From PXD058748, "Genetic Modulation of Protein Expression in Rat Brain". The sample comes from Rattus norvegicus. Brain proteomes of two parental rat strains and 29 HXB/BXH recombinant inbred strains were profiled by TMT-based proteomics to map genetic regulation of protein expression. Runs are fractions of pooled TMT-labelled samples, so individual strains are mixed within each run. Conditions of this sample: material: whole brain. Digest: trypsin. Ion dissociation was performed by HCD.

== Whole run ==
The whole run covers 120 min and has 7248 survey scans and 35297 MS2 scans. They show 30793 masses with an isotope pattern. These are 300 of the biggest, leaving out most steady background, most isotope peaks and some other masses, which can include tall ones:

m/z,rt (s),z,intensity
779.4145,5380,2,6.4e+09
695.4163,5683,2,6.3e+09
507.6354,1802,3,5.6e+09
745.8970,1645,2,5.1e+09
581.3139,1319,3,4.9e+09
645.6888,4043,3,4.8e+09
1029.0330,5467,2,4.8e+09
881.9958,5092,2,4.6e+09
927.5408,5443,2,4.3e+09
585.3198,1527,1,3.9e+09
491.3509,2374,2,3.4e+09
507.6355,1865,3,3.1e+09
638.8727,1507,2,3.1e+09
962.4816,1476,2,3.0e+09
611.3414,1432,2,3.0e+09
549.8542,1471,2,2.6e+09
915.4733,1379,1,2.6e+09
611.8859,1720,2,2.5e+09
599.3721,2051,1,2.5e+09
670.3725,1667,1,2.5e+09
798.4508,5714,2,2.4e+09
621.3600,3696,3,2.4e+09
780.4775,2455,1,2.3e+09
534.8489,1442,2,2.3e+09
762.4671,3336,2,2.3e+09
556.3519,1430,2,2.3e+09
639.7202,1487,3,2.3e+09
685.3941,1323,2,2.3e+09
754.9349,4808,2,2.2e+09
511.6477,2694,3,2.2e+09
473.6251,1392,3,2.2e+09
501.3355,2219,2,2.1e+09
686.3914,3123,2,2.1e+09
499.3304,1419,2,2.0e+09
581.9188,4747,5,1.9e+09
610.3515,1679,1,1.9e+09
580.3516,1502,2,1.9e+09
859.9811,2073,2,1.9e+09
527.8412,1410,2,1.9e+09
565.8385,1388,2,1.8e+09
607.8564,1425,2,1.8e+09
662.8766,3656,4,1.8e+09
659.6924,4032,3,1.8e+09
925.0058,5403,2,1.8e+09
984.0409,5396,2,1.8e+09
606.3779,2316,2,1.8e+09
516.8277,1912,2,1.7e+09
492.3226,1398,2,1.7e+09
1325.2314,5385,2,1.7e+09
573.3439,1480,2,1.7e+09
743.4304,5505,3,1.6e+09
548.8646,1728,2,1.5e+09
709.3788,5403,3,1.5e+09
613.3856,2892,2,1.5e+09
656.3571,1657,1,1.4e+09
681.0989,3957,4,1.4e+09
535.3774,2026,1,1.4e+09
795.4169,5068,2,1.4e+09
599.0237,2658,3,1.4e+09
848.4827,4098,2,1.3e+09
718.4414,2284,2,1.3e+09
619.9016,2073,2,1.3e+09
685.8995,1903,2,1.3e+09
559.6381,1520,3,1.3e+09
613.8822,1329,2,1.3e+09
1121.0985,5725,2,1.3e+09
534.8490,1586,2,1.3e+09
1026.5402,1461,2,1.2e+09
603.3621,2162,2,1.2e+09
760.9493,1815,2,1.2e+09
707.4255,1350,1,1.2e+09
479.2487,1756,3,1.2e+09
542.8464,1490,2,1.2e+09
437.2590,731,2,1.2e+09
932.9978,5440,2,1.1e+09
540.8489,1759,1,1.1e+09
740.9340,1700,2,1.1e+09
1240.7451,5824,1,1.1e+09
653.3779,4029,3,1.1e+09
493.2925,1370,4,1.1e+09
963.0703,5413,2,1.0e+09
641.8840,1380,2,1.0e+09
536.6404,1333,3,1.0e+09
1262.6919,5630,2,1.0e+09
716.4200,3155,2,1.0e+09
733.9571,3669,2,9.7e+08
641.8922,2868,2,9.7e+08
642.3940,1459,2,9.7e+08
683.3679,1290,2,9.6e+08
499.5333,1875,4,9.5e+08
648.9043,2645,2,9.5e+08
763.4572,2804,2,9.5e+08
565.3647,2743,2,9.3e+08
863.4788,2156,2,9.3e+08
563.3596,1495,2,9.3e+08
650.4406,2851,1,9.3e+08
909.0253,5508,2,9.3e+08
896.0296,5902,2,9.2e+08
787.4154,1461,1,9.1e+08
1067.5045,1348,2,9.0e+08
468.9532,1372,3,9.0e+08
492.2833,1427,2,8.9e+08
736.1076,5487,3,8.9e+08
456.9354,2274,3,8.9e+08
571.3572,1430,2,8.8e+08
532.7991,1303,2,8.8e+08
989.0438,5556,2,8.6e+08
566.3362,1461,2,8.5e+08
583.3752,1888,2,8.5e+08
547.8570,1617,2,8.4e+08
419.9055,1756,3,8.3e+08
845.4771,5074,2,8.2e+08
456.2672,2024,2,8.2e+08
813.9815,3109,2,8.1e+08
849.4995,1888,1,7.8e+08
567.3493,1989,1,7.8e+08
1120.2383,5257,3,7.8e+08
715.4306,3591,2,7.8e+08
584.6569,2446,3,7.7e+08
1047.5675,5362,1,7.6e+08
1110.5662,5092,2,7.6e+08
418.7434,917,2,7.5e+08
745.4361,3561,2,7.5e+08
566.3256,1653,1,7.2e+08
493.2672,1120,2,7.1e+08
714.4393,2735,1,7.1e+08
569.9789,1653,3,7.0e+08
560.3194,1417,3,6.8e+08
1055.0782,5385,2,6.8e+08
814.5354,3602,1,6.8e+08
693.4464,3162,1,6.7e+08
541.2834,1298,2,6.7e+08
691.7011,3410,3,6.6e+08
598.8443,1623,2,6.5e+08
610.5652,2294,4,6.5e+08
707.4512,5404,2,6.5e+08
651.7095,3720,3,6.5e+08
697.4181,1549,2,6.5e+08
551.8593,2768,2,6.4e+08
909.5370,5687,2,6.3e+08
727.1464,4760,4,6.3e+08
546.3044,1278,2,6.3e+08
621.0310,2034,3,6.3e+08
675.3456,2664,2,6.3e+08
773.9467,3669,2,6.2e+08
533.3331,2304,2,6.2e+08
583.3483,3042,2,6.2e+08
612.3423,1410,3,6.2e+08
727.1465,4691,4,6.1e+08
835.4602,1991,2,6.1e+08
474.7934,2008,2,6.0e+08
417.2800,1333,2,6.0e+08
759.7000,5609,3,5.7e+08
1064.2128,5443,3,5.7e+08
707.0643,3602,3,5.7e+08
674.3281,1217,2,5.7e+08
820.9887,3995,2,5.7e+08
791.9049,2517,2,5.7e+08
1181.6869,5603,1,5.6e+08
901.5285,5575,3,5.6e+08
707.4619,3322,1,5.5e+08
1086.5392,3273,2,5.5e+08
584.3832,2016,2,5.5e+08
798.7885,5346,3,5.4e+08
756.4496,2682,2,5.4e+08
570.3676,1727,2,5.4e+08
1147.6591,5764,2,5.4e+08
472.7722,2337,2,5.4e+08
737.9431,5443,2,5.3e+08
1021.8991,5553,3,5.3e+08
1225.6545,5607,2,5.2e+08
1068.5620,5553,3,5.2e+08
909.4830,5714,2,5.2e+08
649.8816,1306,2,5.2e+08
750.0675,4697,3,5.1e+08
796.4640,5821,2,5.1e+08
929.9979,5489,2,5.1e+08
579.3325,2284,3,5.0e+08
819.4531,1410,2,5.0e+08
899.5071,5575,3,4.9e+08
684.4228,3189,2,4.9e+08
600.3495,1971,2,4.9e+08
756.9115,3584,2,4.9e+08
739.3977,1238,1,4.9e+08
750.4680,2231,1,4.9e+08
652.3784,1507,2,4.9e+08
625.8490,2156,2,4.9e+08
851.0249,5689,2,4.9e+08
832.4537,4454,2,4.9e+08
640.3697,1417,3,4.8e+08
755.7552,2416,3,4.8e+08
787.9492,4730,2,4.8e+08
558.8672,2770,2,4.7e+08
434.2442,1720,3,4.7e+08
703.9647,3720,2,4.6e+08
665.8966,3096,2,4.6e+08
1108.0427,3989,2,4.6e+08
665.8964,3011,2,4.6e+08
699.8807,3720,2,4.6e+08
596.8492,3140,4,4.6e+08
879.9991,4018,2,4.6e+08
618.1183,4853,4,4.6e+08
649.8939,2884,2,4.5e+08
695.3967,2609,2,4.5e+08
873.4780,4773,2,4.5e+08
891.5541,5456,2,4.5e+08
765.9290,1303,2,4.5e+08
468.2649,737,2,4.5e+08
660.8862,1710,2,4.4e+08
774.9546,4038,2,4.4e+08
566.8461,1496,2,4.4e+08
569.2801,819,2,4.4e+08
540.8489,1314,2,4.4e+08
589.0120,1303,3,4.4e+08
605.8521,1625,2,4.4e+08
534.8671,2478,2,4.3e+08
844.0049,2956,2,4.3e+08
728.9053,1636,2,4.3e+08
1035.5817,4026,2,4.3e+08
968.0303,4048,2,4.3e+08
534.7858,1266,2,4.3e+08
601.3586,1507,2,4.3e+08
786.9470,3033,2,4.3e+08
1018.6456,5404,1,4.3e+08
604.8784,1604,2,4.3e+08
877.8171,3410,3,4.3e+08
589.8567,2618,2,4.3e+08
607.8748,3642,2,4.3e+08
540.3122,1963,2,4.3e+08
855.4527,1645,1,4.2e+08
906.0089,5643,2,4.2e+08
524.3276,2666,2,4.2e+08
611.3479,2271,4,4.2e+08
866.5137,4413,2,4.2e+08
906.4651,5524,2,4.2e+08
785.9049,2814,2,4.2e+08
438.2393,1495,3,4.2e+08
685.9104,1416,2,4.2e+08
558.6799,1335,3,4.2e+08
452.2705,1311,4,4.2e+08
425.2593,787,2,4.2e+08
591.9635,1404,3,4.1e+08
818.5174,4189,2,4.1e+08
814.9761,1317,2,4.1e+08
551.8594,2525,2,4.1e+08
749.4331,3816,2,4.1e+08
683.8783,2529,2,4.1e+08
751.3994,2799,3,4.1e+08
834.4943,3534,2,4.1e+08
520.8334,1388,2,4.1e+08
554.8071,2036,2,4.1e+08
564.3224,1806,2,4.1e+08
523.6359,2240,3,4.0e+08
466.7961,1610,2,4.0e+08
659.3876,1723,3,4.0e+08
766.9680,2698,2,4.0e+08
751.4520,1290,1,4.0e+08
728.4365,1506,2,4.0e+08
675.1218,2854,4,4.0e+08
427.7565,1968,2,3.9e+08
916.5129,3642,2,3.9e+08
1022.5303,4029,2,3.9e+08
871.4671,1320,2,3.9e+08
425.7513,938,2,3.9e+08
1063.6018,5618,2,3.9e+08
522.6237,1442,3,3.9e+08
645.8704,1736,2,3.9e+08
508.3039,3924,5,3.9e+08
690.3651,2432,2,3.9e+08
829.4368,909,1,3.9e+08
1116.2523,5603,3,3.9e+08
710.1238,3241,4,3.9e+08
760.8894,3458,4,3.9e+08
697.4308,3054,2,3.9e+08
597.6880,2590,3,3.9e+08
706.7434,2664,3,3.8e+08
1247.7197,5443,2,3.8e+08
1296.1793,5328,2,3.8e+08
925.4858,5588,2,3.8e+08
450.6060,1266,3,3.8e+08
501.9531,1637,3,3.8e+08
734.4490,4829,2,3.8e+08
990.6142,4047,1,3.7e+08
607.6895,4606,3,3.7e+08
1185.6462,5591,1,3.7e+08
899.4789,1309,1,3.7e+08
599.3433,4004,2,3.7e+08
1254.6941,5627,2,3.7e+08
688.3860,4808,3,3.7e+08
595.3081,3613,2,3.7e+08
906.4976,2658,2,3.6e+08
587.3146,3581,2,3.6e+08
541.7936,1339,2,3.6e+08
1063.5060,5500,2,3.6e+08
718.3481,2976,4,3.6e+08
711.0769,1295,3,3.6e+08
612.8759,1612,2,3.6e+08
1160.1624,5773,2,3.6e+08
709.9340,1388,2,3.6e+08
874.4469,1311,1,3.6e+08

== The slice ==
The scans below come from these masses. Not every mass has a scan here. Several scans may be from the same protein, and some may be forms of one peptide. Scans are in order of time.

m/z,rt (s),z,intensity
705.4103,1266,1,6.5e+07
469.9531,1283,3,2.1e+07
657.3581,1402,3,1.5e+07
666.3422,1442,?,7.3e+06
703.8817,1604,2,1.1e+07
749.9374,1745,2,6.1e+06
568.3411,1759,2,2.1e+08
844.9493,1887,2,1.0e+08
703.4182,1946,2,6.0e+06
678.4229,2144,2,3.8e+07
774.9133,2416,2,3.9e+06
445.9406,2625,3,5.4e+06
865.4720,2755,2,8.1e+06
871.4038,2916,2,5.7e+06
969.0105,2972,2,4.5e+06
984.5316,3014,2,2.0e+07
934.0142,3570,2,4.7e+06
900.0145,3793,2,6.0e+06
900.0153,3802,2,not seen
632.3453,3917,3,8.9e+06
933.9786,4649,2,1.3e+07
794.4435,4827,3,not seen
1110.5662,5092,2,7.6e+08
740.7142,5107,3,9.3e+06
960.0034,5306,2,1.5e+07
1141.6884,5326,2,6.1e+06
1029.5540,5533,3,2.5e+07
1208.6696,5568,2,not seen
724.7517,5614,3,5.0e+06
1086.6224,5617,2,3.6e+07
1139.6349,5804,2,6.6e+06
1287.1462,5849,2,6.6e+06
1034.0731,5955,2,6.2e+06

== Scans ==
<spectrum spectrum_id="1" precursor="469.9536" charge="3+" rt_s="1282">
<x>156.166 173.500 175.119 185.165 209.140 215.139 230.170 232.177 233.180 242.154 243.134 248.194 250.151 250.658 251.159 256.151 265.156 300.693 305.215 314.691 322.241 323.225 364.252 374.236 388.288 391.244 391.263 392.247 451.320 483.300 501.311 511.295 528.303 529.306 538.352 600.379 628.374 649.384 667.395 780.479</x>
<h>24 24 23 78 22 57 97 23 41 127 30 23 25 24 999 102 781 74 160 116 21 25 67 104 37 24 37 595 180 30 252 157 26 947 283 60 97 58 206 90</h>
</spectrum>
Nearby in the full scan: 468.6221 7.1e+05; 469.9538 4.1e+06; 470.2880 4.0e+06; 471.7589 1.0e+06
What each peak is:
451.32	y1 +K[TMTpro]
538.35	y2 +S
667.40	y3 +E
780.48	y4 +I
392.25	b1 +[TMTpro]-S
529.31	b2 +H
265.16	b2 2+
628.37	b3 +V
314.69	b3 2+
649.38	y3-H2O
511.30	b2-H2O
256.15	b2-H2O 2+
364.25	a1
501.31	a2
600.38	a3
215.14	int. IE-CO
243.13	int. IE
305.22	intact tag
Peptide call: [TMTpro]-SHVIESK[TMTpro]
Reliability: secure, 99%
From: Golgin subfamily A member 4 (Golga4, Q5U4E6)

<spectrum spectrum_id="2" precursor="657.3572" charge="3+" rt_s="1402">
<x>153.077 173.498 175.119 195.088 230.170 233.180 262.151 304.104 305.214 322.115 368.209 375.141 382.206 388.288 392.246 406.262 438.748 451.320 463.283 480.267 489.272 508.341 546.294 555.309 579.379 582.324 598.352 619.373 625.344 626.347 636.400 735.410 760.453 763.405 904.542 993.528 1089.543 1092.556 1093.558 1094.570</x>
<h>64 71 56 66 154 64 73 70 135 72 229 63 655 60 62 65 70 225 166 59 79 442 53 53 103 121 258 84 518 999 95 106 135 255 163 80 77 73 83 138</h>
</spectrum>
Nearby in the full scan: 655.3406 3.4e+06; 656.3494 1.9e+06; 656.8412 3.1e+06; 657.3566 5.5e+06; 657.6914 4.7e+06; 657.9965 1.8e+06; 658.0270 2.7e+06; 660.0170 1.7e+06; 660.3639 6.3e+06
What each peak is:
451.32	y1 +K[TMTpro]
508.34	y2 +G
636.40	y3 +Q
993.53	y7
1094.57	y8 +T
406.26	b1 +[TMTpro]-T
463.28	b2 +G
626.35	b3 +Y
763.41	b4 +H
382.21	b4 2+
438.75	b5 2+ +I
489.27	b6 2+ +T
546.29	b8 2+ +GG
619.37	y3-NH3
480.27	b6-H2O 2+
598.35	a3
735.41	a4
305.21	intact tag
Peptide call: [TMTpro]-TGYHITGGNEQGK[TMTpro]
Reliability: secure, 99%
From: Protocadherin Fat 2 (Fat2, O88277)

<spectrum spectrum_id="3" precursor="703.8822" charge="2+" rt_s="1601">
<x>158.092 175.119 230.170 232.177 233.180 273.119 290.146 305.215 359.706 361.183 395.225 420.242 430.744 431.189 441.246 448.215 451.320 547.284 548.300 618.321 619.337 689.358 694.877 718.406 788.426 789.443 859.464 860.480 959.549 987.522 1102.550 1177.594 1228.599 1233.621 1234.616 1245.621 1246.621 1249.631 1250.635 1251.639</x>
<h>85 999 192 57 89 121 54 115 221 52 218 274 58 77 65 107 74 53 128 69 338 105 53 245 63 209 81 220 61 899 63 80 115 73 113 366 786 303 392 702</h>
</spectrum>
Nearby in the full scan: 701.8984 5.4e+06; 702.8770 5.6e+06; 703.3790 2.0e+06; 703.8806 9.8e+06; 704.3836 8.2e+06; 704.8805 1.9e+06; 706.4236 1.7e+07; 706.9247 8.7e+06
What each peak is:
175.12	y1 +R
290.15	y2 +D
361.18	y3 +A
448.22	y4 +S
547.28	y5 +V
618.32	y6 +A
689.36	y7 +A
788.43	y8 +V
859.46	y9 +A
987.52	y11 +GA
420.24	b1 +[TMTpro]-D
548.30	b3 +GA
619.34	b4 +A
718.41	b5 +V
789.44	b6 +A
860.48	b7 +A
959.55	b8 +V
158.09	y1-NH3
273.12	y2-NH3
431.19	y4-NH3
694.88	p-H2O 2+
305.22	intact tag
Peptide call: [TMTpro]-DGAAVAAVSADR
Reliability: secure, 99%
From: Gap junction gamma-2 protein (Gjc2, Q80XF7)

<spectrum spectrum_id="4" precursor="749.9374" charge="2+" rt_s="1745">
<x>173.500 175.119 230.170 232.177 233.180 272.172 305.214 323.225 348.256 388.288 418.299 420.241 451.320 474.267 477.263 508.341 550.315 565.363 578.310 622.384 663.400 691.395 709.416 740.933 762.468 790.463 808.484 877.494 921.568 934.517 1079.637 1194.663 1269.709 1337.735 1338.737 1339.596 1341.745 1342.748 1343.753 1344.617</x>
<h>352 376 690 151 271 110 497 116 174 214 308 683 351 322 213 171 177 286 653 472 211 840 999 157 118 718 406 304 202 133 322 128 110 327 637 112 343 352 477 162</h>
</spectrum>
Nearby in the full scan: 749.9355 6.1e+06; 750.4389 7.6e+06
What each peak is:
451.32	y1 +K[TMTpro]
508.34	y2 +G
565.36	y3 +G
622.38	y4 +G
709.42	y5 +S
808.48	y6 +V
921.57	y7 +L
1079.64	y9 +GT
420.24	b1 +[TMTpro]-D
477.26	b2 +G
578.31	b3 +T
691.40	b4 +L
790.46	b5 +V
877.49	b6 +S
934.52	b7 +G
550.32	a3
663.40	a4
762.47	a5
740.93	p-H2O 2+
305.21	intact tag
Peptide call: [TMTpro]-DGTLVSGGGK[TMTpro]
Reliability: secure, 99%
From: Echinoderm microtubule-associated protein-like 1 (Eml1, Q4V8C3)

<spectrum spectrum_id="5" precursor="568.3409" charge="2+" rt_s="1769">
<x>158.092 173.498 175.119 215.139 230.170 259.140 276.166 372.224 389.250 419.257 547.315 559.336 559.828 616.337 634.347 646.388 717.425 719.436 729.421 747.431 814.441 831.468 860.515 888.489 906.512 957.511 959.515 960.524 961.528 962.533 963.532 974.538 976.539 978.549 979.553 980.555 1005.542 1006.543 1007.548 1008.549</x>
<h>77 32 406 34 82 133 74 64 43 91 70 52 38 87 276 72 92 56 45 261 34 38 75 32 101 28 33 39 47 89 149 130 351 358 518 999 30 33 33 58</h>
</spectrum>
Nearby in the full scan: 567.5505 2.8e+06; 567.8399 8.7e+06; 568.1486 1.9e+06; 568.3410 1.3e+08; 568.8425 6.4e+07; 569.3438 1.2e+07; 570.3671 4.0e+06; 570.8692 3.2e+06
What each peak is:
175.12	y1 +R
276.17	y2 +T
389.25	y3 +L
646.39	y6 +GSL
717.43	y7 +A
419.26	b1 +[TMTpro]-N
547.32	b3 +AG
634.35	b4 +S
747.43	b5 +L
860.52	b6 +L
158.09	y1-NH3
259.14	y2-NH3
372.22	y3-NH3
616.34	b4-H2O
729.42	b5-H2O
719.44	a5
559.34	p-H2O 2+
559.83	p-NH3 2+
Peptide call: [TMTpro]-NAGSLLTR
Reliability: secure, 99%
From: V-type proton ATPase subunit C 1 (Atp6v1c1, Q5FVI6)

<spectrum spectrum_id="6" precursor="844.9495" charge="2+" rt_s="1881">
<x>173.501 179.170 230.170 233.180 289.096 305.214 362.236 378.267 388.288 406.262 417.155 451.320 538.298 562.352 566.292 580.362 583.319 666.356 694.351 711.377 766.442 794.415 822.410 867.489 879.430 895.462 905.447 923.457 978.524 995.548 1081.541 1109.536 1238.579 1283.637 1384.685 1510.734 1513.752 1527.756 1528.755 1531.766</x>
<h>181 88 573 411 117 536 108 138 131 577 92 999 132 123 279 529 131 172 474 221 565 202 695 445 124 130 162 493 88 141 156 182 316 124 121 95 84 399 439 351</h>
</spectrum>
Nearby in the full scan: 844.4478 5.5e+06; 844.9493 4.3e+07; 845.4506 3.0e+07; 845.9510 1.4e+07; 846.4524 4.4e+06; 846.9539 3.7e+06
What each peak is:
451.32	y1 +K[TMTpro]
580.36	y2 +E
766.44	y3 +W
867.49	y4 +T
995.55	y5 +Q
1283.64	y7 +C[Carbamidomethyl]Q
406.26	b1 +[TMTpro]-T
566.29	b2 +C[Carbamidomethyl]
694.35	b3 +Q
822.41	b4 +Q
923.46	b5 +T
1109.54	b6 +W
1238.58	b7 +E
562.35	y2-H2O
978.52	y5-NH3
905.45	b5-H2O
378.27	a1
538.30	a2
666.36	a3
794.42	a4
895.46	a5
1081.54	a6
289.10	int. C[Carbamidomethyl]Q
417.16	int. C[Carbamidomethyl]QQ
305.21	intact tag
Peptide call: [TMTpro]-TC[Carbamidomethyl]QQTWEK[TMTpro]
Reliability: secure, 99%
From: V-type proton ATPase subunit C 1 (Atp6v1c1, Q5FVI6)

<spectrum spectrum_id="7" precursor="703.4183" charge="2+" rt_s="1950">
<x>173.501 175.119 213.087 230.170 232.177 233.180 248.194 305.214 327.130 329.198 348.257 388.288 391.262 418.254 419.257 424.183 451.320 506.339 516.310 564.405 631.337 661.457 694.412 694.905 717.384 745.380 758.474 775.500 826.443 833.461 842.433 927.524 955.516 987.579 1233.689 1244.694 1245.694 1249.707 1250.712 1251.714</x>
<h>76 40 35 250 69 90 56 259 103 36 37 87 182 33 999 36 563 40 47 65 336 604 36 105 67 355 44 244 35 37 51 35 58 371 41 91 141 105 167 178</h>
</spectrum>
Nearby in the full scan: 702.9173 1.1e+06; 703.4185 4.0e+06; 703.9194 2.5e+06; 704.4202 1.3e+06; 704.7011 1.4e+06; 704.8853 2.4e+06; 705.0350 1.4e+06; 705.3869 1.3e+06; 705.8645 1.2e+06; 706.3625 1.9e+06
What each peak is:
451.32	y1 +K[TMTpro]
564.41	y2 +L
661.46	y3 +P
775.50	y4 +N
987.58	y6 +PD
419.26	b1 +[TMTpro]-N
516.31	b2 +P
631.34	b3 +D
745.38	b4 +N
842.43	b5 +P
955.52	b6 +L
758.47	y4-NH3
391.26	a1
717.38	a4
927.52	a6
694.41	p-H2O 2+
694.91	p-NH3 2+
213.09	int. PD
327.13	int. PDN
424.18	int. PDNP
305.21	intact tag
Peptide call: [TMTpro]-NPDNPLK[TMTpro]
Reliability: secure, 99%
From: Dystonin (Dst, A0ABK0LDQ5)

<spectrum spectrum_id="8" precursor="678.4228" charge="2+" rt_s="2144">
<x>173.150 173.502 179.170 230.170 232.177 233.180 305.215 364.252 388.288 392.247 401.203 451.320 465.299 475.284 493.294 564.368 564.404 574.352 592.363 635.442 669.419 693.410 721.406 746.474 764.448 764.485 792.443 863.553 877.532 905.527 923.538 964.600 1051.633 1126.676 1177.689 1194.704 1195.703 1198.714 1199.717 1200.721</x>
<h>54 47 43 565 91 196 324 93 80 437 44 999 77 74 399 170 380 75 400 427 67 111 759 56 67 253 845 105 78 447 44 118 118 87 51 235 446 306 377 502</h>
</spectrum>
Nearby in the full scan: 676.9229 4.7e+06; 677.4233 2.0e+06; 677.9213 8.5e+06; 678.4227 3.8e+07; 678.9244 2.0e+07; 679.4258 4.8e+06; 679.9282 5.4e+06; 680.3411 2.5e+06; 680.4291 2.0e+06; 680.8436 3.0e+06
What each peak is:
451.32	y1 +K[TMTpro]
564.40	y2 +I
635.44	y3 +A
764.49	y4 +E
863.55	y5 +V
964.60	y6 +T
392.25	b1 +[TMTpro]-S
493.29	b2 +T
592.36	b3 +V
721.41	b4 +E
792.44	b5 +A
905.53	b6 +I
746.47	y4-H2O
475.28	b2-H2O
574.35	b3-H2O
364.25	a1
465.30	a2
564.37	a3
693.41	a4
764.45	a5
877.53	a6
669.42	p-H2O 2+
401.20	int. TVEA
305.22	intact tag
Peptide call: [TMTpro]-STVEAIK[TMTpro]
Reliability: probable, 95%
From: Dystonin (Dst, A0ABK0LDQ5)

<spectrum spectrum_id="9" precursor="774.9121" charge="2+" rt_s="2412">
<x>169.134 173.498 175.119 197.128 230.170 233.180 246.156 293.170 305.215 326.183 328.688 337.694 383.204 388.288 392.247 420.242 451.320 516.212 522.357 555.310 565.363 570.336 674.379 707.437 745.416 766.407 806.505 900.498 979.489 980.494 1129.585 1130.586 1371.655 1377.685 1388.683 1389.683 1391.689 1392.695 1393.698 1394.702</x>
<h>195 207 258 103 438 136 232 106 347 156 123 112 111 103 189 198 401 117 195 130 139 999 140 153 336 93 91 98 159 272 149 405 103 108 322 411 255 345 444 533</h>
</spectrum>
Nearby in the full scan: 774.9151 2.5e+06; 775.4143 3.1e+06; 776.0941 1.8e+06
What each peak is:
175.12	y1 +R
246.16	y2 +A
570.34	y6
1129.59	y11
420.24	b1 +[TMTpro]-D
979.49	b6
326.18	y3-NH3
383.20	y4-NH3
392.25	a1
766.41	p-NH3 2+
305.22	intact tag
Peptide call: [TMTpro]-DTETLDLGGPAR
Reliability: probable, 90%
From: Pre-mRNA-splicing factor ATP-dependent RNA helicase DHX16 (Dhx16, A0A9K3Y7B8)

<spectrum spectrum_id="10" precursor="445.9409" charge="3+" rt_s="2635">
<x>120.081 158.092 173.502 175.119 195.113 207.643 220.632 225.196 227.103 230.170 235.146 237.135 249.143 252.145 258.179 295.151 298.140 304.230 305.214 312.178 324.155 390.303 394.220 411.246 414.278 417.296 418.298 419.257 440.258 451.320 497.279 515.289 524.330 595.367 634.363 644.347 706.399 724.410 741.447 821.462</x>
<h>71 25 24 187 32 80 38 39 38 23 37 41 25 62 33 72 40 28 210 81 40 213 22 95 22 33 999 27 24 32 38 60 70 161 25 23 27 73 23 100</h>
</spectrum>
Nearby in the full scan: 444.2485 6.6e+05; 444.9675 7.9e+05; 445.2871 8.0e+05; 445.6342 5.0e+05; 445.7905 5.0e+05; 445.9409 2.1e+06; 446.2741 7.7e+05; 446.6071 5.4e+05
What each peak is:
175.12	y1 +R
312.18	y2 +H
411.25	y3 +V
524.33	y4 +L
595.37	y5 +A
724.41	y6 +E
821.46	y7 +P
418.30	b1 +[TMTpro]-L
741.45	b4 +PPE
158.09	y1-NH3
295.15	y2-NH3
394.22	y3-NH3
706.40	y6-H2O
390.30	a1
195.11	int. PP
227.10	int. PE
237.14	int. VH
298.14	int. PEA
324.16	int. PPE
305.21	intact tag
Peptide call: [TMTpro]-LPPEALVHR
Reliability: secure, 99%
From: Ras and Rab interactor 1 (Rin1, M0R999)

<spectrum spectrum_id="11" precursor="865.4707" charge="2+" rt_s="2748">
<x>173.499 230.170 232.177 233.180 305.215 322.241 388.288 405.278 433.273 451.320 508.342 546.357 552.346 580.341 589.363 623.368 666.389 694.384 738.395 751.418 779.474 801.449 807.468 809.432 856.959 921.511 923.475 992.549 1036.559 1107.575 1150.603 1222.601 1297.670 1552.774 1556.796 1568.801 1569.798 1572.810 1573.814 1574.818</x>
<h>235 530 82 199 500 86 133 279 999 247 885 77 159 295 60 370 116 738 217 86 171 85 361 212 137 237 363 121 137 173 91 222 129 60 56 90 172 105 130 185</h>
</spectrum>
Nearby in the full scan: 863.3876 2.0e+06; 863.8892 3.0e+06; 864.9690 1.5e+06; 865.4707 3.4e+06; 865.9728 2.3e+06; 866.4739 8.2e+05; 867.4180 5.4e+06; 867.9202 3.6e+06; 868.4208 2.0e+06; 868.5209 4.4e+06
What each peak is:
451.32	y1 +K[TMTpro]
508.34	y2 +G
623.37	y3 +D
738.40	y4 +D
809.43	y5 +A
923.48	y6 +N
1036.56	y7 +I
1150.60	y8 +N
1297.67	y9 +F
433.27	b1 +[TMTpro]-Q
580.34	b2 +F
694.38	b3 +N
807.47	b4 +I
921.51	b5 +N
992.55	b6 +A
1107.58	b7 +D
1222.60	b8 +D
405.28	a1
552.35	a2
666.39	a3
779.47	a4
856.96	p-NH3 2+
305.22	intact tag
Peptide call: [TMTpro]-QFNINADDGK[TMTpro]
Reliability: secure, 99%
From: Cadherin-8 (Cdh8, O54800)

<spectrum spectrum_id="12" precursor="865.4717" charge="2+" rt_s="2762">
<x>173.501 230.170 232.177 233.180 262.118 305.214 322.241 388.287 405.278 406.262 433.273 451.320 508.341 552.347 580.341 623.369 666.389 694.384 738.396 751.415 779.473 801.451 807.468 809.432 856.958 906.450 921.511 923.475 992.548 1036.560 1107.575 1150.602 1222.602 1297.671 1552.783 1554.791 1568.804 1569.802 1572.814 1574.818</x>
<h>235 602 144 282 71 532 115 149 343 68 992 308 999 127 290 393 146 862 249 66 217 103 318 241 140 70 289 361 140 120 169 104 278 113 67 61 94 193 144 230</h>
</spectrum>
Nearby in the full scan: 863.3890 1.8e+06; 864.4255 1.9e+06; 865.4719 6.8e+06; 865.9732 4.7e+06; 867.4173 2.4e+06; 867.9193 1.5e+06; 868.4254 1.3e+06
The same precursor as scan 11 and at about the same time. The peaks in common include that scan's y2, y3, y4, y5, y6, y7, y8 and y9.
What each peak is:
451.32	y1 +K[TMTpro]
508.34	y2 +G
623.37	y3 +D
738.40	y4 +D
809.43	y5 +A
923.48	y6 +N
1036.56	y7 +I
1150.60	y8 +N
1297.67	y9 +F
433.27	b1 +[TMTpro]-Q
580.34	b2 +F
694.38	b3 +N
807.47	b4 +I
921.51	b5 +N
992.55	b6 +A
1107.58	b7 +D
1222.60	b8 +D
906.45	y6-NH3
405.28	a1
552.35	a2
666.39	a3
779.47	a4
856.96	p-NH3 2+
262.12	int. FN
305.21	intact tag
Peptide call: [TMTpro]-QFNINADDGK[TMTpro]
Reliability: secure, 99%
From: Cadherin-8 (Cdh8, O54800)

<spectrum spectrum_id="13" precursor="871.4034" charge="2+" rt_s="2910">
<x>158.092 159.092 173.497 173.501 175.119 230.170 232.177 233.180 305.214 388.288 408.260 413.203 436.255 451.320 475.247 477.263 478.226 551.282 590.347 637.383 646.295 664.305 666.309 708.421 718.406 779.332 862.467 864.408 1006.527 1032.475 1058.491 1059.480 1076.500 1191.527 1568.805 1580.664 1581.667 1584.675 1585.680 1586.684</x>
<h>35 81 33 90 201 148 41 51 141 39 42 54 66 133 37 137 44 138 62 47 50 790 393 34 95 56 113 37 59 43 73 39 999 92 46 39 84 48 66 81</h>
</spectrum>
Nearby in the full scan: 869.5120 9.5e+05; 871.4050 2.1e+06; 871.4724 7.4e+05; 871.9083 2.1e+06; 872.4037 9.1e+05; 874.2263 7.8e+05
What each peak is:
175.12	y1 +R
478.23	y4 +SSE
664.31	y5 +W
779.33	y6 +D
1076.50	y9 +PTV
1191.53	y10 +D
436.26	b1 +[TMTpro]-M
551.28	b2 +D
666.31	b3 +D
864.41	b5 +PT
158.09	y1-NH3
646.30	y5-H2O
1058.49	y9-H2O
1059.48	y9-NH3
408.26	a1
413.20	int. DPTV
159.09	imm. W
305.21	intact tag
Peptide call: [TMTpro]-MDDPTVDWSSER
Reliability: secure, 99%
From: G1 to S phase transition 2 (Gspt2, A0A096MJE3)

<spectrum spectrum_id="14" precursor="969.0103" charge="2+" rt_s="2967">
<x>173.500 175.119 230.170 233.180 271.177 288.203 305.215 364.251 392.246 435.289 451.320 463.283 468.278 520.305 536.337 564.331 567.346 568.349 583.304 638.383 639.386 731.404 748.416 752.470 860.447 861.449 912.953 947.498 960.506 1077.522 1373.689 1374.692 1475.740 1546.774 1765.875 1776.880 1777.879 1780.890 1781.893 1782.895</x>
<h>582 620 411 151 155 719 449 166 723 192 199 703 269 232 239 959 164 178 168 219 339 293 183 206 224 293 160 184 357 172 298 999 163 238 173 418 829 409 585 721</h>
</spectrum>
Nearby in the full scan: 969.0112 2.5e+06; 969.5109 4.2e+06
What each peak is:
175.12	y1 +R
288.20	y2 +L
731.40	y6
860.45	y7 +E
1373.69	y12
392.25	b1 +[TMTpro]-S
463.28	b2 +A
564.33	b3 +T
748.42	b5 +PS
271.18	y2-NH3
364.25	a1
435.29	a2
536.34	a3
960.51	p-NH3 2+
305.22	intact tag
Peptide call: [TMTpro]-SATPSLSEEQVSELR
Reliability: secure, 99%
From: FERM and PDZ domain-containing protein 4 (Frmpd3, A0A8I5ZZJ0)

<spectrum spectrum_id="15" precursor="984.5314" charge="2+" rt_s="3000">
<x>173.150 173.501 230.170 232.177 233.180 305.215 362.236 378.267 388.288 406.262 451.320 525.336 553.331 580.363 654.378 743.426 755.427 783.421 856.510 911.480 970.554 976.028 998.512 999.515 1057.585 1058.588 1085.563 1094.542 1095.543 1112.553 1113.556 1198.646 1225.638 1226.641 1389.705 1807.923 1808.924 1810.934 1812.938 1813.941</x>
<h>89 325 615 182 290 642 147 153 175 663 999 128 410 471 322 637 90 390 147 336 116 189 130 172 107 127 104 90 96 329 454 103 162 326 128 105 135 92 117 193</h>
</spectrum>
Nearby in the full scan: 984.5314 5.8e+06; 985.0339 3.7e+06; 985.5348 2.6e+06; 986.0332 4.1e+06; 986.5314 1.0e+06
What each peak is:
451.32	y1 +K[TMTpro]
580.36	y2 +E
743.43	y3 +Y
856.51	y4 +I
970.55	y5 +N
1057.59	y6 +S
406.26	b1 +[TMTpro]-T
553.33	b2 +F
654.38	b3 +T
783.42	b4 +E
911.48	b5 +Q
998.51	b6 +S
1112.55	b7 +N
1225.64	b8 +I
1094.54	b7-H2O
378.27	a1
525.34	a2
755.43	a4
976.03	p-NH3 2+
305.22	intact tag
1058.59	y6 M+1
1095.54	b7-H2O M+1
1113.56	b7 M+1
Peptide call: [TMTpro]-TFTEQSNIYEK[TMTpro]
Reliability: secure, 99%
From: Dystonin (Dst, A0ABK0LDQ5)

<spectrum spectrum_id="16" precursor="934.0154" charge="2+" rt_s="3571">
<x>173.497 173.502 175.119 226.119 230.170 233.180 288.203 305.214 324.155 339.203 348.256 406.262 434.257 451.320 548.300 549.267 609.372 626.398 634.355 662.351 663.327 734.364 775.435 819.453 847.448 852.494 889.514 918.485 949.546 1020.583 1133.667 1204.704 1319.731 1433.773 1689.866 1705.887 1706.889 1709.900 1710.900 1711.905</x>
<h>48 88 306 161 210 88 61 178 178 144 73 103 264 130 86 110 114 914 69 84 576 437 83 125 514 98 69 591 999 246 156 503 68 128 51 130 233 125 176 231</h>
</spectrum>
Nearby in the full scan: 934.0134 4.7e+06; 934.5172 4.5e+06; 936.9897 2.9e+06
What each peak is:
175.12	y1 +R
288.20	y2 +I
626.40	y5 +PQI
852.49	y7 +PE
949.55	y8 +P
1020.58	y9 +A
1133.67	y10 +L
1204.70	y11 +A
1319.73	y12 +D
1433.77	y13 +N
434.26	b1 +[TMTpro]-E
548.30	b2 +N
663.33	b3 +D
734.36	b4 +A
847.45	b5 +L
918.49	b6 +A
609.37	y5-NH3
406.26	a1
819.45	a5
226.12	int. PQ
324.16	int. PPE
339.20	int. PQI
549.27	int. PPEPQ
662.35	int. PPEPQI
305.21	intact tag
Peptide call: [TMTpro]-ENDALAPPEPQIIR
Reliability: secure, 99%
From: Nuclear protein MDM1 (Mdm1, Q5PQN4)

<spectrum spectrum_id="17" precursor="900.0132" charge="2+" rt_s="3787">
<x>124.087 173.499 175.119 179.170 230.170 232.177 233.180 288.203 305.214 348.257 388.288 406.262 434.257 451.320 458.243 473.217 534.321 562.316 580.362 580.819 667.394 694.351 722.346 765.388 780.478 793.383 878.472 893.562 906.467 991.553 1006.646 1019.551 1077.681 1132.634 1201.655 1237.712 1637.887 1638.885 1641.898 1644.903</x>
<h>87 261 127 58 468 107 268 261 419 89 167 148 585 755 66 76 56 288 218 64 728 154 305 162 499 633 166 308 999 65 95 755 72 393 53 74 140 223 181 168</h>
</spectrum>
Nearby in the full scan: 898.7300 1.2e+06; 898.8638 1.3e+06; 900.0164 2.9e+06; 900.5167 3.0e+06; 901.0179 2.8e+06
What each peak is:
451.32	y1 +K[TMTpro]
580.36	y2 +E
667.39	y3 +S
780.48	y4 +L
893.56	y5 +L
1006.65	y6 +L
1077.68	y7 +A
1237.71	y8 +C[Carbamidomethyl]
434.26	b1 +[TMTpro]-E
562.32	b2 +Q
722.35	b3 +C[Carbamidomethyl]
793.38	b4 +A
906.47	b5 +L
1019.55	b6 +L
1132.63	b7 +L
1201.66	b8-H2O
406.26	a1
534.32	a2
694.35	a3
765.39	a4
878.47	a5
991.55	a6
458.24	int. C[Carbamidomethyl]ALL
473.22	int. QC[Carbamidomethyl]AL
305.21	intact tag
Peptide call: [TMTpro]-EQC[Carbamidomethyl]ALLLSEK[TMTpro]
Reliability: secure, 99%
From: Golgin subfamily A member 4 (Golga4, Q5U4E6)

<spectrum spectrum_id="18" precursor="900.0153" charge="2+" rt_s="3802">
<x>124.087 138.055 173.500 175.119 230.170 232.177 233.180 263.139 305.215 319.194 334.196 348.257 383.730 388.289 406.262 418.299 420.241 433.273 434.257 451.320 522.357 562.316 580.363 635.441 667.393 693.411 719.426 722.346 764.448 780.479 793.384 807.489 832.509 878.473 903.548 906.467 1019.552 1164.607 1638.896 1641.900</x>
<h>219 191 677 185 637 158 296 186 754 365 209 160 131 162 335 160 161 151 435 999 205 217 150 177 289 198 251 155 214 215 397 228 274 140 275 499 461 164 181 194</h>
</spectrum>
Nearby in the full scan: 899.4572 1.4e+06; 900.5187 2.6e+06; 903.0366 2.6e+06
Same precursor as scan 17 and at about the same time. Recurring here: that scan's b3, b4, b5, b6, y1, y2, y3 and y4.
What each peak is:
451.32	y1 +K[TMTpro]
580.36	y2 +E
667.39	y3 +S
780.48	y4 +L
434.26	b1 +[TMTpro]-E
562.32	b2 +Q
722.35	b3 +C[Carbamidomethyl]
793.38	b4 +A
906.47	b5 +L
1019.55	b6 +L
406.26	a1
878.47	a5
305.22	intact tag
Peptide call: [TMTpro]-EQC[Carbamidomethyl]ALLLSEK[TMTpro]
Reliability: secure, 99%
From: Golgin subfamily A member 4 (Golga4, Q5U4E6)

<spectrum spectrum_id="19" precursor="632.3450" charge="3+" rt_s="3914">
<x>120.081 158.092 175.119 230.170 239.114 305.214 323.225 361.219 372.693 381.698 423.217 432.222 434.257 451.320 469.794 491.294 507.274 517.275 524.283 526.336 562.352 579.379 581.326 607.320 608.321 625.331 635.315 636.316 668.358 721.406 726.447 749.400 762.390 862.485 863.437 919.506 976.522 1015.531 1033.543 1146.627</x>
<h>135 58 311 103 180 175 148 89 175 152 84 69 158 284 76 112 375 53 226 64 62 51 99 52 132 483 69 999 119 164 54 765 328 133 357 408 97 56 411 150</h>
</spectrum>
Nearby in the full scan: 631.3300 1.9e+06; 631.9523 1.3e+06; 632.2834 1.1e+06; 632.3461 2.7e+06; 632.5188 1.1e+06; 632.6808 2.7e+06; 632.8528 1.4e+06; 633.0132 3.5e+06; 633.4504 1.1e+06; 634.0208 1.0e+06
What each peak is:
175.12	y1 +R
361.22	y3 +SV
524.28	y4 +Y
625.33	y5 +T
762.39	y6 +H
381.70	y6 2+
863.44	y7 +T
432.22	y7 2+
976.52	y8 +L
1033.54	y9 +G
517.28	y9 2+
1146.63	y10 +L
507.27	b2 +[TMTpro]-SD
636.32	b3 +E
749.40	b4 +L
862.49	b5 +L
919.51	b6 +G
158.09	y1-NH3
607.32	y5-H2O
372.69	y6-H2O 2+
423.22	y7-H2O 2+
1015.53	y9-H2O
608.32	a3
721.41	a4
239.11	int. TH
305.21	intact tag
Peptide call: [TMTpro]-SDELLGLTHTYSVR
Reliability: secure, 99%
From: Transmembrane 9 superfamily member 1 (Tm9sf1, Q66HF2)

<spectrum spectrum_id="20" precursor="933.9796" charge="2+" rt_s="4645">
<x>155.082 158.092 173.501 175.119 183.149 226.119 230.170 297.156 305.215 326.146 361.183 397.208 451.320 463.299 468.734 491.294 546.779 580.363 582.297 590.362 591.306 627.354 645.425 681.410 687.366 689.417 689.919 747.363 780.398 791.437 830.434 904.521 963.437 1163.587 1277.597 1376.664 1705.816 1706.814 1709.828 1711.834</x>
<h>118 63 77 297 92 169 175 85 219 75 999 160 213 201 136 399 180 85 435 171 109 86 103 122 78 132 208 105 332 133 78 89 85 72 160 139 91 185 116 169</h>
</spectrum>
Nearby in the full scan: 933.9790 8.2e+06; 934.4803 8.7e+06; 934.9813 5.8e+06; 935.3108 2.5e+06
What each peak is:
175.12	y1 +R
361.18	y3 +GE
747.36	y7
963.44	y9 +SE
1277.60	y12 +SNI
1376.66	y13 +V
491.29	b1 +[TMTpro]-W
590.36	b2 +V
791.44	b4 +SN
904.52	b5 +I
158.09	y1-NH3
463.30	a1
305.22	intact tag
Peptide call: [TMTpro]-WVSNISETLGDGER
Reliability: secure, 99%
From: Dystonin (Dst, A0ABK0LDQ5)

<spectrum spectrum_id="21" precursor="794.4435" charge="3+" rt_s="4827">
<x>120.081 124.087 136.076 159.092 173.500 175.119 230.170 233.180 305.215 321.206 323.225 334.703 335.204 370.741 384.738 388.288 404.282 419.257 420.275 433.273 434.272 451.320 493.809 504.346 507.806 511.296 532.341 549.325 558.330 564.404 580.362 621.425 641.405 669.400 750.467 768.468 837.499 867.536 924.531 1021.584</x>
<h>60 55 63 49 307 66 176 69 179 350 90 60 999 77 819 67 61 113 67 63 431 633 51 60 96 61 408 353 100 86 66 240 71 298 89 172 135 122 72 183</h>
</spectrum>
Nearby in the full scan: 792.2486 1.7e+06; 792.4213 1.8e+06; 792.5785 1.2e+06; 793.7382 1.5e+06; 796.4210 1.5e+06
What each peak is:
451.32	y1 +K[TMTpro]
564.40	y2 +L
621.43	y3 +G
750.47	y4 +E
837.50	y5 +S
924.53	y6 +S
1021.58	y7 +P
511.30	y7 2+
419.26	b1 +[TMTpro]-N
532.34	b2 +L
669.40	b3 +H
335.20	b3 2+
768.47	b4 +V
384.74	b4 2+
867.54	b5 +V
434.27	b5 2+
507.81	b6 2+ +F
558.33	b7 2+ +T
549.33	b7-H2O 2+
504.35	a2
641.41	a3
120.08	imm. F
305.22	intact tag
Peptide call: [TMTpro]-NLHVVFTMNPSSEGLK[TMTpro]
Reliability: secure, 99%
From: Cytoplasmic dynein 1 heavy chain 1 (Dync1h1, P38650)

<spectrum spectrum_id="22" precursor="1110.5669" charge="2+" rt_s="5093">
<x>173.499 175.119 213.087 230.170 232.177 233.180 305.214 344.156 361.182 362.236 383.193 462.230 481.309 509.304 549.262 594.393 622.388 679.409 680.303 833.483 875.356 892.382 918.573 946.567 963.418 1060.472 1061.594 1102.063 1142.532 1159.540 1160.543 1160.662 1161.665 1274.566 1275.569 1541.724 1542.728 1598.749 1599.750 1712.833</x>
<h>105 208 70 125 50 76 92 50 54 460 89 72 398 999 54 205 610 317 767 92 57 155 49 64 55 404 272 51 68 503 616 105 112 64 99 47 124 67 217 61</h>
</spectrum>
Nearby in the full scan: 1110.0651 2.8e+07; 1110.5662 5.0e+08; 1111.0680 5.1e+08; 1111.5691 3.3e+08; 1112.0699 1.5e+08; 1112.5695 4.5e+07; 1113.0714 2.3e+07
What each peak is:
175.12	y1 +R
361.18	y3 +GE
462.23	y4 +T
549.26	y5 +S
680.30	y6 +M
892.38	y8 +PD
963.42	y9 +A
1060.47	y10 +P
1159.54	y11 +V
1274.57	y12 +D
1541.72	y15 +PGI
1598.75	y16 +G
362.24	b1 +[TMTpro]-G
509.30	b2 +F
622.39	b3 +I
679.41	b4 +G
833.48	b6 +PG
946.57	b7 +I
1061.59	b8 +D
1160.66	b9 +V
344.16	y3-NH3
875.36	y8-NH3
481.31	a2
594.39	a3
918.57	a7
1102.06	p-NH3 2+
213.09	int. PD
383.19	int. PGID
305.21	intact tag
1160.54	y11 M+1
1161.67	b9 M+1
1275.57	y12 M+1
Peptide call: [TMTpro]-GFIGPGIDVPAPDMSTGER
Reliability: secure, 99%
From: Glutamate dehydrogenase 1, mitochondrial (Glud1, P10860)

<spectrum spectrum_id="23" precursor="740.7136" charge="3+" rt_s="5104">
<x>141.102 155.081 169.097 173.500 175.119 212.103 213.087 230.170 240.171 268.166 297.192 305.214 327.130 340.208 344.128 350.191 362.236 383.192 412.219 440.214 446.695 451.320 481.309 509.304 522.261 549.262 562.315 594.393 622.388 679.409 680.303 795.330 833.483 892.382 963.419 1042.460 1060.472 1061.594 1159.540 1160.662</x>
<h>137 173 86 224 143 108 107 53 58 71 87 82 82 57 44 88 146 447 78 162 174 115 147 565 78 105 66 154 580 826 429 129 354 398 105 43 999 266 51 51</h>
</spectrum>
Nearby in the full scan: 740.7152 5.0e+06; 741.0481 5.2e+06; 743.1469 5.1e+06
The same neutral mass as scan 22, at another charge and at about the same time. The peaks in common include that scan's b9, y1, y5, y6, y8, y9, y10 and y11.
What each peak is:
175.12	y1 +R
549.26	y5
680.30	y6 +M
795.33	y7 +D
892.38	y8 +P
446.70	y8 2+
963.42	y9 +A
1060.47	y10 +P
1159.54	y11 +V
362.24	b1 +[TMTpro]-G
509.30	b2 +F
622.39	b3 +I
679.41	b4 +G
833.48	b6 +PG
1061.59	b8 +ID
1160.66	b9 +V
1042.46	y10-H2O
481.31	a2
594.39	a3
141.10	int. PA-CO
155.08	int. GP
169.10	int. PA
212.10	int. GPG
213.09	int. PD
268.17	int. IGP
344.13	int. PDM
383.19	int. PGID
305.21	intact tag
Peptide call: [TMTpro]-GFIGPGIDVPAPDMSTGER
Reliability: secure, 99%
From: Glutamate dehydrogenase 1, mitochondrial (Glud1, P10860)

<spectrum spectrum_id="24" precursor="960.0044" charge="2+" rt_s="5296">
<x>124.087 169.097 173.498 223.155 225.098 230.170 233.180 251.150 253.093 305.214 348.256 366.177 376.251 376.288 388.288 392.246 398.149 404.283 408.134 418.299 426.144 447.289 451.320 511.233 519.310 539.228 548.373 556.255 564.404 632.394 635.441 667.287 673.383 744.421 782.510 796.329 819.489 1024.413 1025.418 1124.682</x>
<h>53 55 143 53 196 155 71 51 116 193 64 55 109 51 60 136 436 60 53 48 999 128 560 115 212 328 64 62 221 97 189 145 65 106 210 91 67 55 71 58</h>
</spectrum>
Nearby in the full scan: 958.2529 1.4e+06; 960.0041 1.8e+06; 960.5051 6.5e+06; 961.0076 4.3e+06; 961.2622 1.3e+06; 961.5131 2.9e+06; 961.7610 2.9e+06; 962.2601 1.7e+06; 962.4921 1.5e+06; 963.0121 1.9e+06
What each peak is:
451.32	y1 +K[TMTpro]
564.40	y2 +L
635.44	y3 +A
782.51	y4 +F
426.14	b3 +[Acetyl]-MDH
539.23	b4 +L
667.29	b5 +Q
796.33	b6 +E
1024.41	b9 +GNG
408.13	b3-H2O
398.15	a3
511.23	a4
223.16	int. HL-CO
225.10	int. DH-CO
251.15	int. HL
253.09	int. DH
366.18	int. DHL
305.21	intact tag
Peptide call: [Acetyl]-MDHLQEGNGIFALK[TMTpro]
Reliability: secure, 99%
From: Serpin B6 (Serpinb6a, A0ABK0LM84)

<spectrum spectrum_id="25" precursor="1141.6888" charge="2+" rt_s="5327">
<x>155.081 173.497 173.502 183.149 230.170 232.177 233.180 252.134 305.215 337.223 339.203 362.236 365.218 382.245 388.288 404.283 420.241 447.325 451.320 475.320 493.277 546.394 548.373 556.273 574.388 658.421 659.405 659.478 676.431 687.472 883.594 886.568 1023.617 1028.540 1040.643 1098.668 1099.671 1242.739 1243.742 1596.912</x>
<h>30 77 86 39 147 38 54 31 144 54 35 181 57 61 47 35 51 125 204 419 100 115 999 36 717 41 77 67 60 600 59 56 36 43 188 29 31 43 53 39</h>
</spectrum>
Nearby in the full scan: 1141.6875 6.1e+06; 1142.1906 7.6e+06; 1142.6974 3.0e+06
What each peak is:
451.32	y1 +K[TMTpro]
548.37	y2 +P
676.43	y3 +Q
886.57	y5 +PL
1040.64	y7 +PG
362.24	b1 +[TMTpro]-G
475.32	b2 +L
574.39	b3 +V
687.47	b4 +L
883.59	b6 +PV
1242.74	b11
658.42	y3-H2O
659.41	y3-NH3
1023.62	y7-NH3
447.33	a2
546.39	a3
659.48	a4
155.08	int. PG
252.13	int. PGP
339.20	int. PLQ
365.22	int. PGPL
493.28	int. PGPLQ
305.22	intact tag
1243.74	b11 M+1
Peptide call: [TMTpro]-GLVLPVGGSSAPGPLQPK[TMTpro]
Reliability: secure, 99%
From: Mediator of RNA polymerase II transcription subunit 25 (Med25, A0A8I6AJG1)

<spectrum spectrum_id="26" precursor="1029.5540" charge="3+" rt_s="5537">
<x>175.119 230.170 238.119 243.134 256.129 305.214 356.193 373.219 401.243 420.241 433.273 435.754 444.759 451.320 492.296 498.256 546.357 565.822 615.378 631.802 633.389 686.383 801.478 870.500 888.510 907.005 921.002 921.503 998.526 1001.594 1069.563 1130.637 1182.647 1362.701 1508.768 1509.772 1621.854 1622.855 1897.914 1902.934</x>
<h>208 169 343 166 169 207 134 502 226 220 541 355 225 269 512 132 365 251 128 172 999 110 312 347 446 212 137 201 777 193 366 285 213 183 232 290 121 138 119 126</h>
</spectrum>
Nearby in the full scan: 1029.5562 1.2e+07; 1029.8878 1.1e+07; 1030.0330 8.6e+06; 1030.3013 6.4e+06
What each peak is:
175.12	y1 +R
373.22	y3 +PT
686.38	y6 +ALE
998.53	y9 +PSQ
1069.56	y10 +A
1182.65	y11 +L
433.27	b1 +[TMTpro]-Q
546.36	b2 +I
633.39	b3 +S
801.48	b5 +PA
888.51	b6 +S
1001.59	b7 +I
1130.64	b8 +E
356.19	y3-NH3
1508.77	y15-CH4SO
1621.85	y16-CH4SO
615.38	b3-H2O
870.50	b6-H2O
238.12	int. SPA-H2O
243.13	int. IE
256.13	int. SPA
498.26	int. PASIE
305.21	intact tag
1509.77	y15-CH4SO M+1
1622.86	y16-CH4SO M+1
Peptide call: [TMTpro]-QISPASIELSALEM[Oxidation]GGLAPSQALEPTR
Reliability: secure, 99%
From: Glutamate receptor ionotropic, delta-1 (Grid1, Q62640)

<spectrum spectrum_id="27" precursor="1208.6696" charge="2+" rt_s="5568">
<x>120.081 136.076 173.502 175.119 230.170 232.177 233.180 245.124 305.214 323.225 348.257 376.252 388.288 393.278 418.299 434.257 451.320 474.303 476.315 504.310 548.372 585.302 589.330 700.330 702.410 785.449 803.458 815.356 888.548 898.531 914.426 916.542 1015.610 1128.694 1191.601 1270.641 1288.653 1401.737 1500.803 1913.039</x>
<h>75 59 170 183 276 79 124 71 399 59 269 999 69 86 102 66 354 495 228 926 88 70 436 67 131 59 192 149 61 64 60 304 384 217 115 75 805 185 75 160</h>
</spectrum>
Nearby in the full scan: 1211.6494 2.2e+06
What each peak is:
175.12	y1 +R
474.30	y4 +VIS
589.33	y5 +D
1191.60	y10
1288.65	y11 +P
1401.74	y12 +L
1500.80	y13 +V
1913.04	y17
376.25	b1 +[TMTpro]-A
504.31	b2 +Q
702.41	b4 +PT
803.46	b5 +T
916.54	b6 +L
1015.61	b7 +V
1128.69	b8 +L
245.12	y2-NH3
1270.64	y11-H2O
785.45	b5-H2O
898.53	b6-H2O
348.26	a1
476.32	a2
888.55	a6
585.30	int. PPQYV
700.33	int. PPQYVD
136.08	imm. Y
305.21	intact tag
Peptide call: [TMTpro]-AQPTTLVLPPQYVDDVISR
Reliability: secure, 99%
From: Mediator of RNA polymerase II transcription subunit 27 (RGD1564993_predicted, A6JTR4)

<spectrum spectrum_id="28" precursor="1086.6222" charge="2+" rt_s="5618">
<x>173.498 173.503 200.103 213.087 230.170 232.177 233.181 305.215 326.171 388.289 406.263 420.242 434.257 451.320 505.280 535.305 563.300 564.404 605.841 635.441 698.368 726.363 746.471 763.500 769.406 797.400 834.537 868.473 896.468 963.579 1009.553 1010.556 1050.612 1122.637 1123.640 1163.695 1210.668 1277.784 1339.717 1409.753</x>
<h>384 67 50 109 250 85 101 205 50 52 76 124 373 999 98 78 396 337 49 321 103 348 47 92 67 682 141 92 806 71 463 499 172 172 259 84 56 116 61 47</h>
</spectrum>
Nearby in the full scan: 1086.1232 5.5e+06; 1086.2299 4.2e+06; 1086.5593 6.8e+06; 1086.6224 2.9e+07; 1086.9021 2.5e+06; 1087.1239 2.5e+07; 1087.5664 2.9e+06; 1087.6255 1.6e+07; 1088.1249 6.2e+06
What each peak is:
451.32	y1 +K[TMTpro]
564.40	y2 +I
635.44	y3 +A
763.50	y4 +Q
834.54	y5 +A
963.58	y6 +E
1050.61	y7 +S
1163.70	y8 +I
434.26	b1 +[TMTpro]-E
563.30	b2 +E
726.36	b3 +Y
797.40	b4 +A
896.47	b5 +V
1009.55	b6 +L
1122.64	b7 +I
1409.75	b10 +SEA
746.47	y4-NH3
406.26	a1
535.31	a2
698.37	a3
769.41	a4
868.47	a5
200.10	int. AQ
305.22	intact tag
1010.56	b6 M+1
Peptide call: [TMTpro]-EEYAVLISEAQAIK[TMTpro]
Reliability: secure, 99%
From: Cytoplasmic dynein 1 heavy chain 1 (Dync1h1, P38650)

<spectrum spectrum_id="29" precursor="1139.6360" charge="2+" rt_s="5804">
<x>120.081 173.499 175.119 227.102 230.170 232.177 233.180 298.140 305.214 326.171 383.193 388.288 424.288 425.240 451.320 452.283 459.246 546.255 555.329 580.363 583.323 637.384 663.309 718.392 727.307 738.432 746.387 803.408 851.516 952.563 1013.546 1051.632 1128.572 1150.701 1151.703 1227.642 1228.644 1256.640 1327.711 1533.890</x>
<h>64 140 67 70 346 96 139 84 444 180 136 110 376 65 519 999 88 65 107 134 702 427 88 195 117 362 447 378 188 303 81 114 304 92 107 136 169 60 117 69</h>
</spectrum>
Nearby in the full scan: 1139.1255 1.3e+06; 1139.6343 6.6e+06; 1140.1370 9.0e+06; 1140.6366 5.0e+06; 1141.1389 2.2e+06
What each peak is:
451.32	y1 +K[TMTpro]
580.36	y2 +E
637.38	y3 +G
738.43	y4 +T
851.52	y5 +L
952.56	y6 +T
1051.63	y7 +V
1150.70	y8 +V
452.28	b1 +[TMTpro]-F
583.32	b2 +M
746.39	b3 +Y
803.41	b4 +G
1013.55	b6 +PL
1128.57	b7 +D
1227.64	b8 +V
424.29	a1
555.33	a2
718.39	a3
326.17	int. PLD
383.19	int. GPLD
425.24	int. PLDV
120.08	imm. F
305.21	intact tag
1151.70	y8 M+1
1228.64	b8 M+1
Peptide call: [TMTpro]-FMYGPLDVVTLTGEK[TMTpro]
Reliability: secure, 99%
From: Membrane-associated phosphatidylinositol transfer protein 1 (Pitpnm1, Q5U2N3)

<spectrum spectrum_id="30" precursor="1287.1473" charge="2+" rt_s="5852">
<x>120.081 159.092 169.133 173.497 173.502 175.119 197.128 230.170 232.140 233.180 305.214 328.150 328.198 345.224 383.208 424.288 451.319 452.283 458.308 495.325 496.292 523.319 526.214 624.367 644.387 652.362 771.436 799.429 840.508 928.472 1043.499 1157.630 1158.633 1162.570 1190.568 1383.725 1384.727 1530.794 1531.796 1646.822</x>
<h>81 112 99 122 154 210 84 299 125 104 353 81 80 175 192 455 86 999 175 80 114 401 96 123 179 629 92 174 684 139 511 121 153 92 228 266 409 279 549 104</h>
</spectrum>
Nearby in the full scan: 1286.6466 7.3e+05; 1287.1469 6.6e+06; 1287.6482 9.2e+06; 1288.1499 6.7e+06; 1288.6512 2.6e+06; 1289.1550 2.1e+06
What each peak is:
175.12	y1 +R
232.14	y2 +G
345.22	y3 +L
458.31	y4 +I
644.39	y5 +W
840.51	y7 +PV
1157.63	y10 +TSE
1383.73	y12 +PE
1530.79	y13 +F
452.28	b1 +[TMTpro]-F
523.32	b2 +A
652.36	b3 +E
799.43	b4 +F
928.47	b5 +E
1043.50	b6 +D
1190.57	b7 +F
328.20	y3-NH3
424.29	a1
495.33	a2
624.37	a3
771.44	a4
1162.57	a7
169.13	int. PV-CO
197.13	int. PV
328.15	int. PET
383.21	int. PVW
496.29	int. PVWI
120.08	imm. F
159.09	imm. W
305.21	intact tag
1158.63	y10 M+1
1384.73	y12 M+1
Peptide call: [TMTpro]-FAEFEDFPETSEPVWILGR
Reliability: secure, 99%
From: Cysteine protease ATG4B (Atg4b, A0A0G2QC33)

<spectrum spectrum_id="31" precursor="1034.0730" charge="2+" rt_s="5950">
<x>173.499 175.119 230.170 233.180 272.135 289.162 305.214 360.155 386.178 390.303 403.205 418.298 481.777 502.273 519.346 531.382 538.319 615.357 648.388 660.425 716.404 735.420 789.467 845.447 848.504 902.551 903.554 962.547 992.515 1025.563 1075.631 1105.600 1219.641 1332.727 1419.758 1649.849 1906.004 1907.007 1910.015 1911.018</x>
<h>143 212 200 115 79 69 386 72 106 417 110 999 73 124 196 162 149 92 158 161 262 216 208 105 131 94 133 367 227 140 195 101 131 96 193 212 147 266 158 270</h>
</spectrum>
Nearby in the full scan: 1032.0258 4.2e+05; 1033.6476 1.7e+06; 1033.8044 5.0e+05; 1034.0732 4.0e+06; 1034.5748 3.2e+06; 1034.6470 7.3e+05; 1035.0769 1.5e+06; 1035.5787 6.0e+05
What each peak is:
175.12	y1 +R
289.16	y2 +N
403.21	y3 +N
502.27	y4 +V
615.36	y5 +I
716.40	y6 +T
845.45	y7 +E
992.52	y8 +F
1105.60	y9 +I
1219.64	y10 +N
1332.73	y11 +L
1419.76	y12 +S
1649.85	y14 +TE
418.30	b1 +[TMTpro]-L
519.35	b2 +T
648.39	b3 +E
735.42	b4 +S
848.50	b5 +L
962.55	b6 +N
1075.63	b7 +I
272.14	y2-NH3
386.18	y3-NH3
390.30	a1
1025.56	p-NH3 2+
305.21	intact tag
Peptide call: [TMTpro]-LTESLNIFETIVNNR
Reliability: secure, 99%
From: Guanine nucleotide-binding protein subunit alpha-13 (Gna13, Q6Q7Y5)

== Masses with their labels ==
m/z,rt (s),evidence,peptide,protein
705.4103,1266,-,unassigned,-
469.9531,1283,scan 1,[TMTpro]-SHVIESK[TMTpro],Golga4
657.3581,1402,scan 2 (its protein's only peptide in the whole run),[TMTpro]-TGYHITGGNEQGK[TMTpro],Fat2 (rests on one peptide)
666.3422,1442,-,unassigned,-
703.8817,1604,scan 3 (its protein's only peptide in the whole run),[TMTpro]-DGAAVAAVSADR,Gjc2 (rests on one peptide)
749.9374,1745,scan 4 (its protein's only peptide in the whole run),[TMTpro]-DGTLVSGGGK[TMTpro],Eml1 (rests on one peptide)
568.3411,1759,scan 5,[TMTpro]-NAGSLLTR,Atp6v1c1
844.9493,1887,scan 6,[TMTpro]-TC[Carbamidomethyl]QQTWEK[TMTpro],Atp6v1c1
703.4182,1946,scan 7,[TMTpro]-NPDNPLK[TMTpro],Dst
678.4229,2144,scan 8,[TMTpro]-STVEAIK[TMTpro],Dst
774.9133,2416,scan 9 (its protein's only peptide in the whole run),[TMTpro]-DTETLDLGGPAR,Dhx16 (rests on one peptide)
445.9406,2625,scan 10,[TMTpro]-LPPEALVHR,Rin1
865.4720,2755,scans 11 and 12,[TMTpro]-QFNINADDGK[TMTpro],Cdh8
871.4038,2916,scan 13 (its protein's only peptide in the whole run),[TMTpro]-MDDPTVDWSSER,Gspt2 (rests on one peptide)
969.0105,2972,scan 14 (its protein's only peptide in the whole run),[TMTpro]-SATPSLSEEQVSELR,Frmpd3 (rests on one peptide)
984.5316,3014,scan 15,[TMTpro]-TFTEQSNIYEK[TMTpro],Dst
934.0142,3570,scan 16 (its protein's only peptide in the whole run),[TMTpro]-ENDALAPPEPQIIR,Mdm1 (rests on one peptide)
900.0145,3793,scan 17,[TMTpro]-EQC[Carbamidomethyl]ALLLSEK[TMTpro],Golga4
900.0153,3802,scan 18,[TMTpro]-EQC[Carbamidomethyl]ALLLSEK[TMTpro],Golga4
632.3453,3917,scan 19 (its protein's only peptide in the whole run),[TMTpro]-SDELLGLTHTYSVR,Tm9sf1 (rests on one peptide)
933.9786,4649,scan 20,[TMTpro]-WVSNISETLGDGER,Dst
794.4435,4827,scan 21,[TMTpro]-NLHVVFTMNPSSEGLK[TMTpro],Dync1h1
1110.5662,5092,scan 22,[TMTpro]-GFIGPGIDVPAPDMSTGER,Glud1
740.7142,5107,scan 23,[TMTpro]-GFIGPGIDVPAPDMSTGER,Glud1
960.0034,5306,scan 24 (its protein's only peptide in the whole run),[Acetyl]-MDHLQEGNGIFALK[TMTpro],Serpinb6a (rests on one peptide)
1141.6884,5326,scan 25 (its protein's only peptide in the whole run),[TMTpro]-GLVLPVGGSSAPGPLQPK[TMTpro],Med25 (rests on one peptide)
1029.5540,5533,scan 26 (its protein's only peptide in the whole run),[TMTpro]-QISPASIELSALEM[Oxidation]GGLAPSQALEPTR,Grid1 (rests on one peptide)
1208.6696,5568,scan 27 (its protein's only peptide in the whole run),[TMTpro]-AQPTTLVLPPQYVDDVISR,Mediator of RNA polymerase II transcription subunit 27 (A6JTR4) (rests on one peptide)
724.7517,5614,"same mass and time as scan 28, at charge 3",[TMTpro]-EEYAVLISEAQAIK[TMTpro],Dync1h1
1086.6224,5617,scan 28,[TMTpro]-EEYAVLISEAQAIK[TMTpro],Dync1h1
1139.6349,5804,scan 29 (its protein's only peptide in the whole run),[TMTpro]-FMYGPLDVVTLTGEK[TMTpro],Pitpnm1 (rests on one peptide)
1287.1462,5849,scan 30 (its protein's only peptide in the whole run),[TMTpro]-FAEFEDFPETSEPVWILGR,Atg4b (rests on one peptide)
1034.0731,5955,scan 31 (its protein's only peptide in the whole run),[TMTpro]-LTESLNIFETIVNNR,Gna13 (rests on one peptide)

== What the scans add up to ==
- Scans 1, 17 and 18: 2 peptides of Golgin subfamily A member 4 (Golga4, Q5U4E6). These scans cover residues 354-363 and 1942-1948 of its 2259 residues.
- Scans 5 and 6: 2 peptides of V-type proton ATPase subunit C 1 (Atp6v1c1, Q5FVI6). These scans cover residues 14-21 and 157-164 of its 382 residues.
- Scans 7, 8, 15 and 20: 4 peptides of Dystonin (Dst, A0ABK0LDQ5). These scans cover residues 1059-1065, 1630-1643, 4989-4999 and 5541-5547 of its 7678 residues.
- Scans 21 and 28: 2 peptides of Cytoplasmic dynein 1 heavy chain 1 (Dync1h1, P38650). These scans cover residues 3059-3074 and 3447-3460 of its 4644 residues.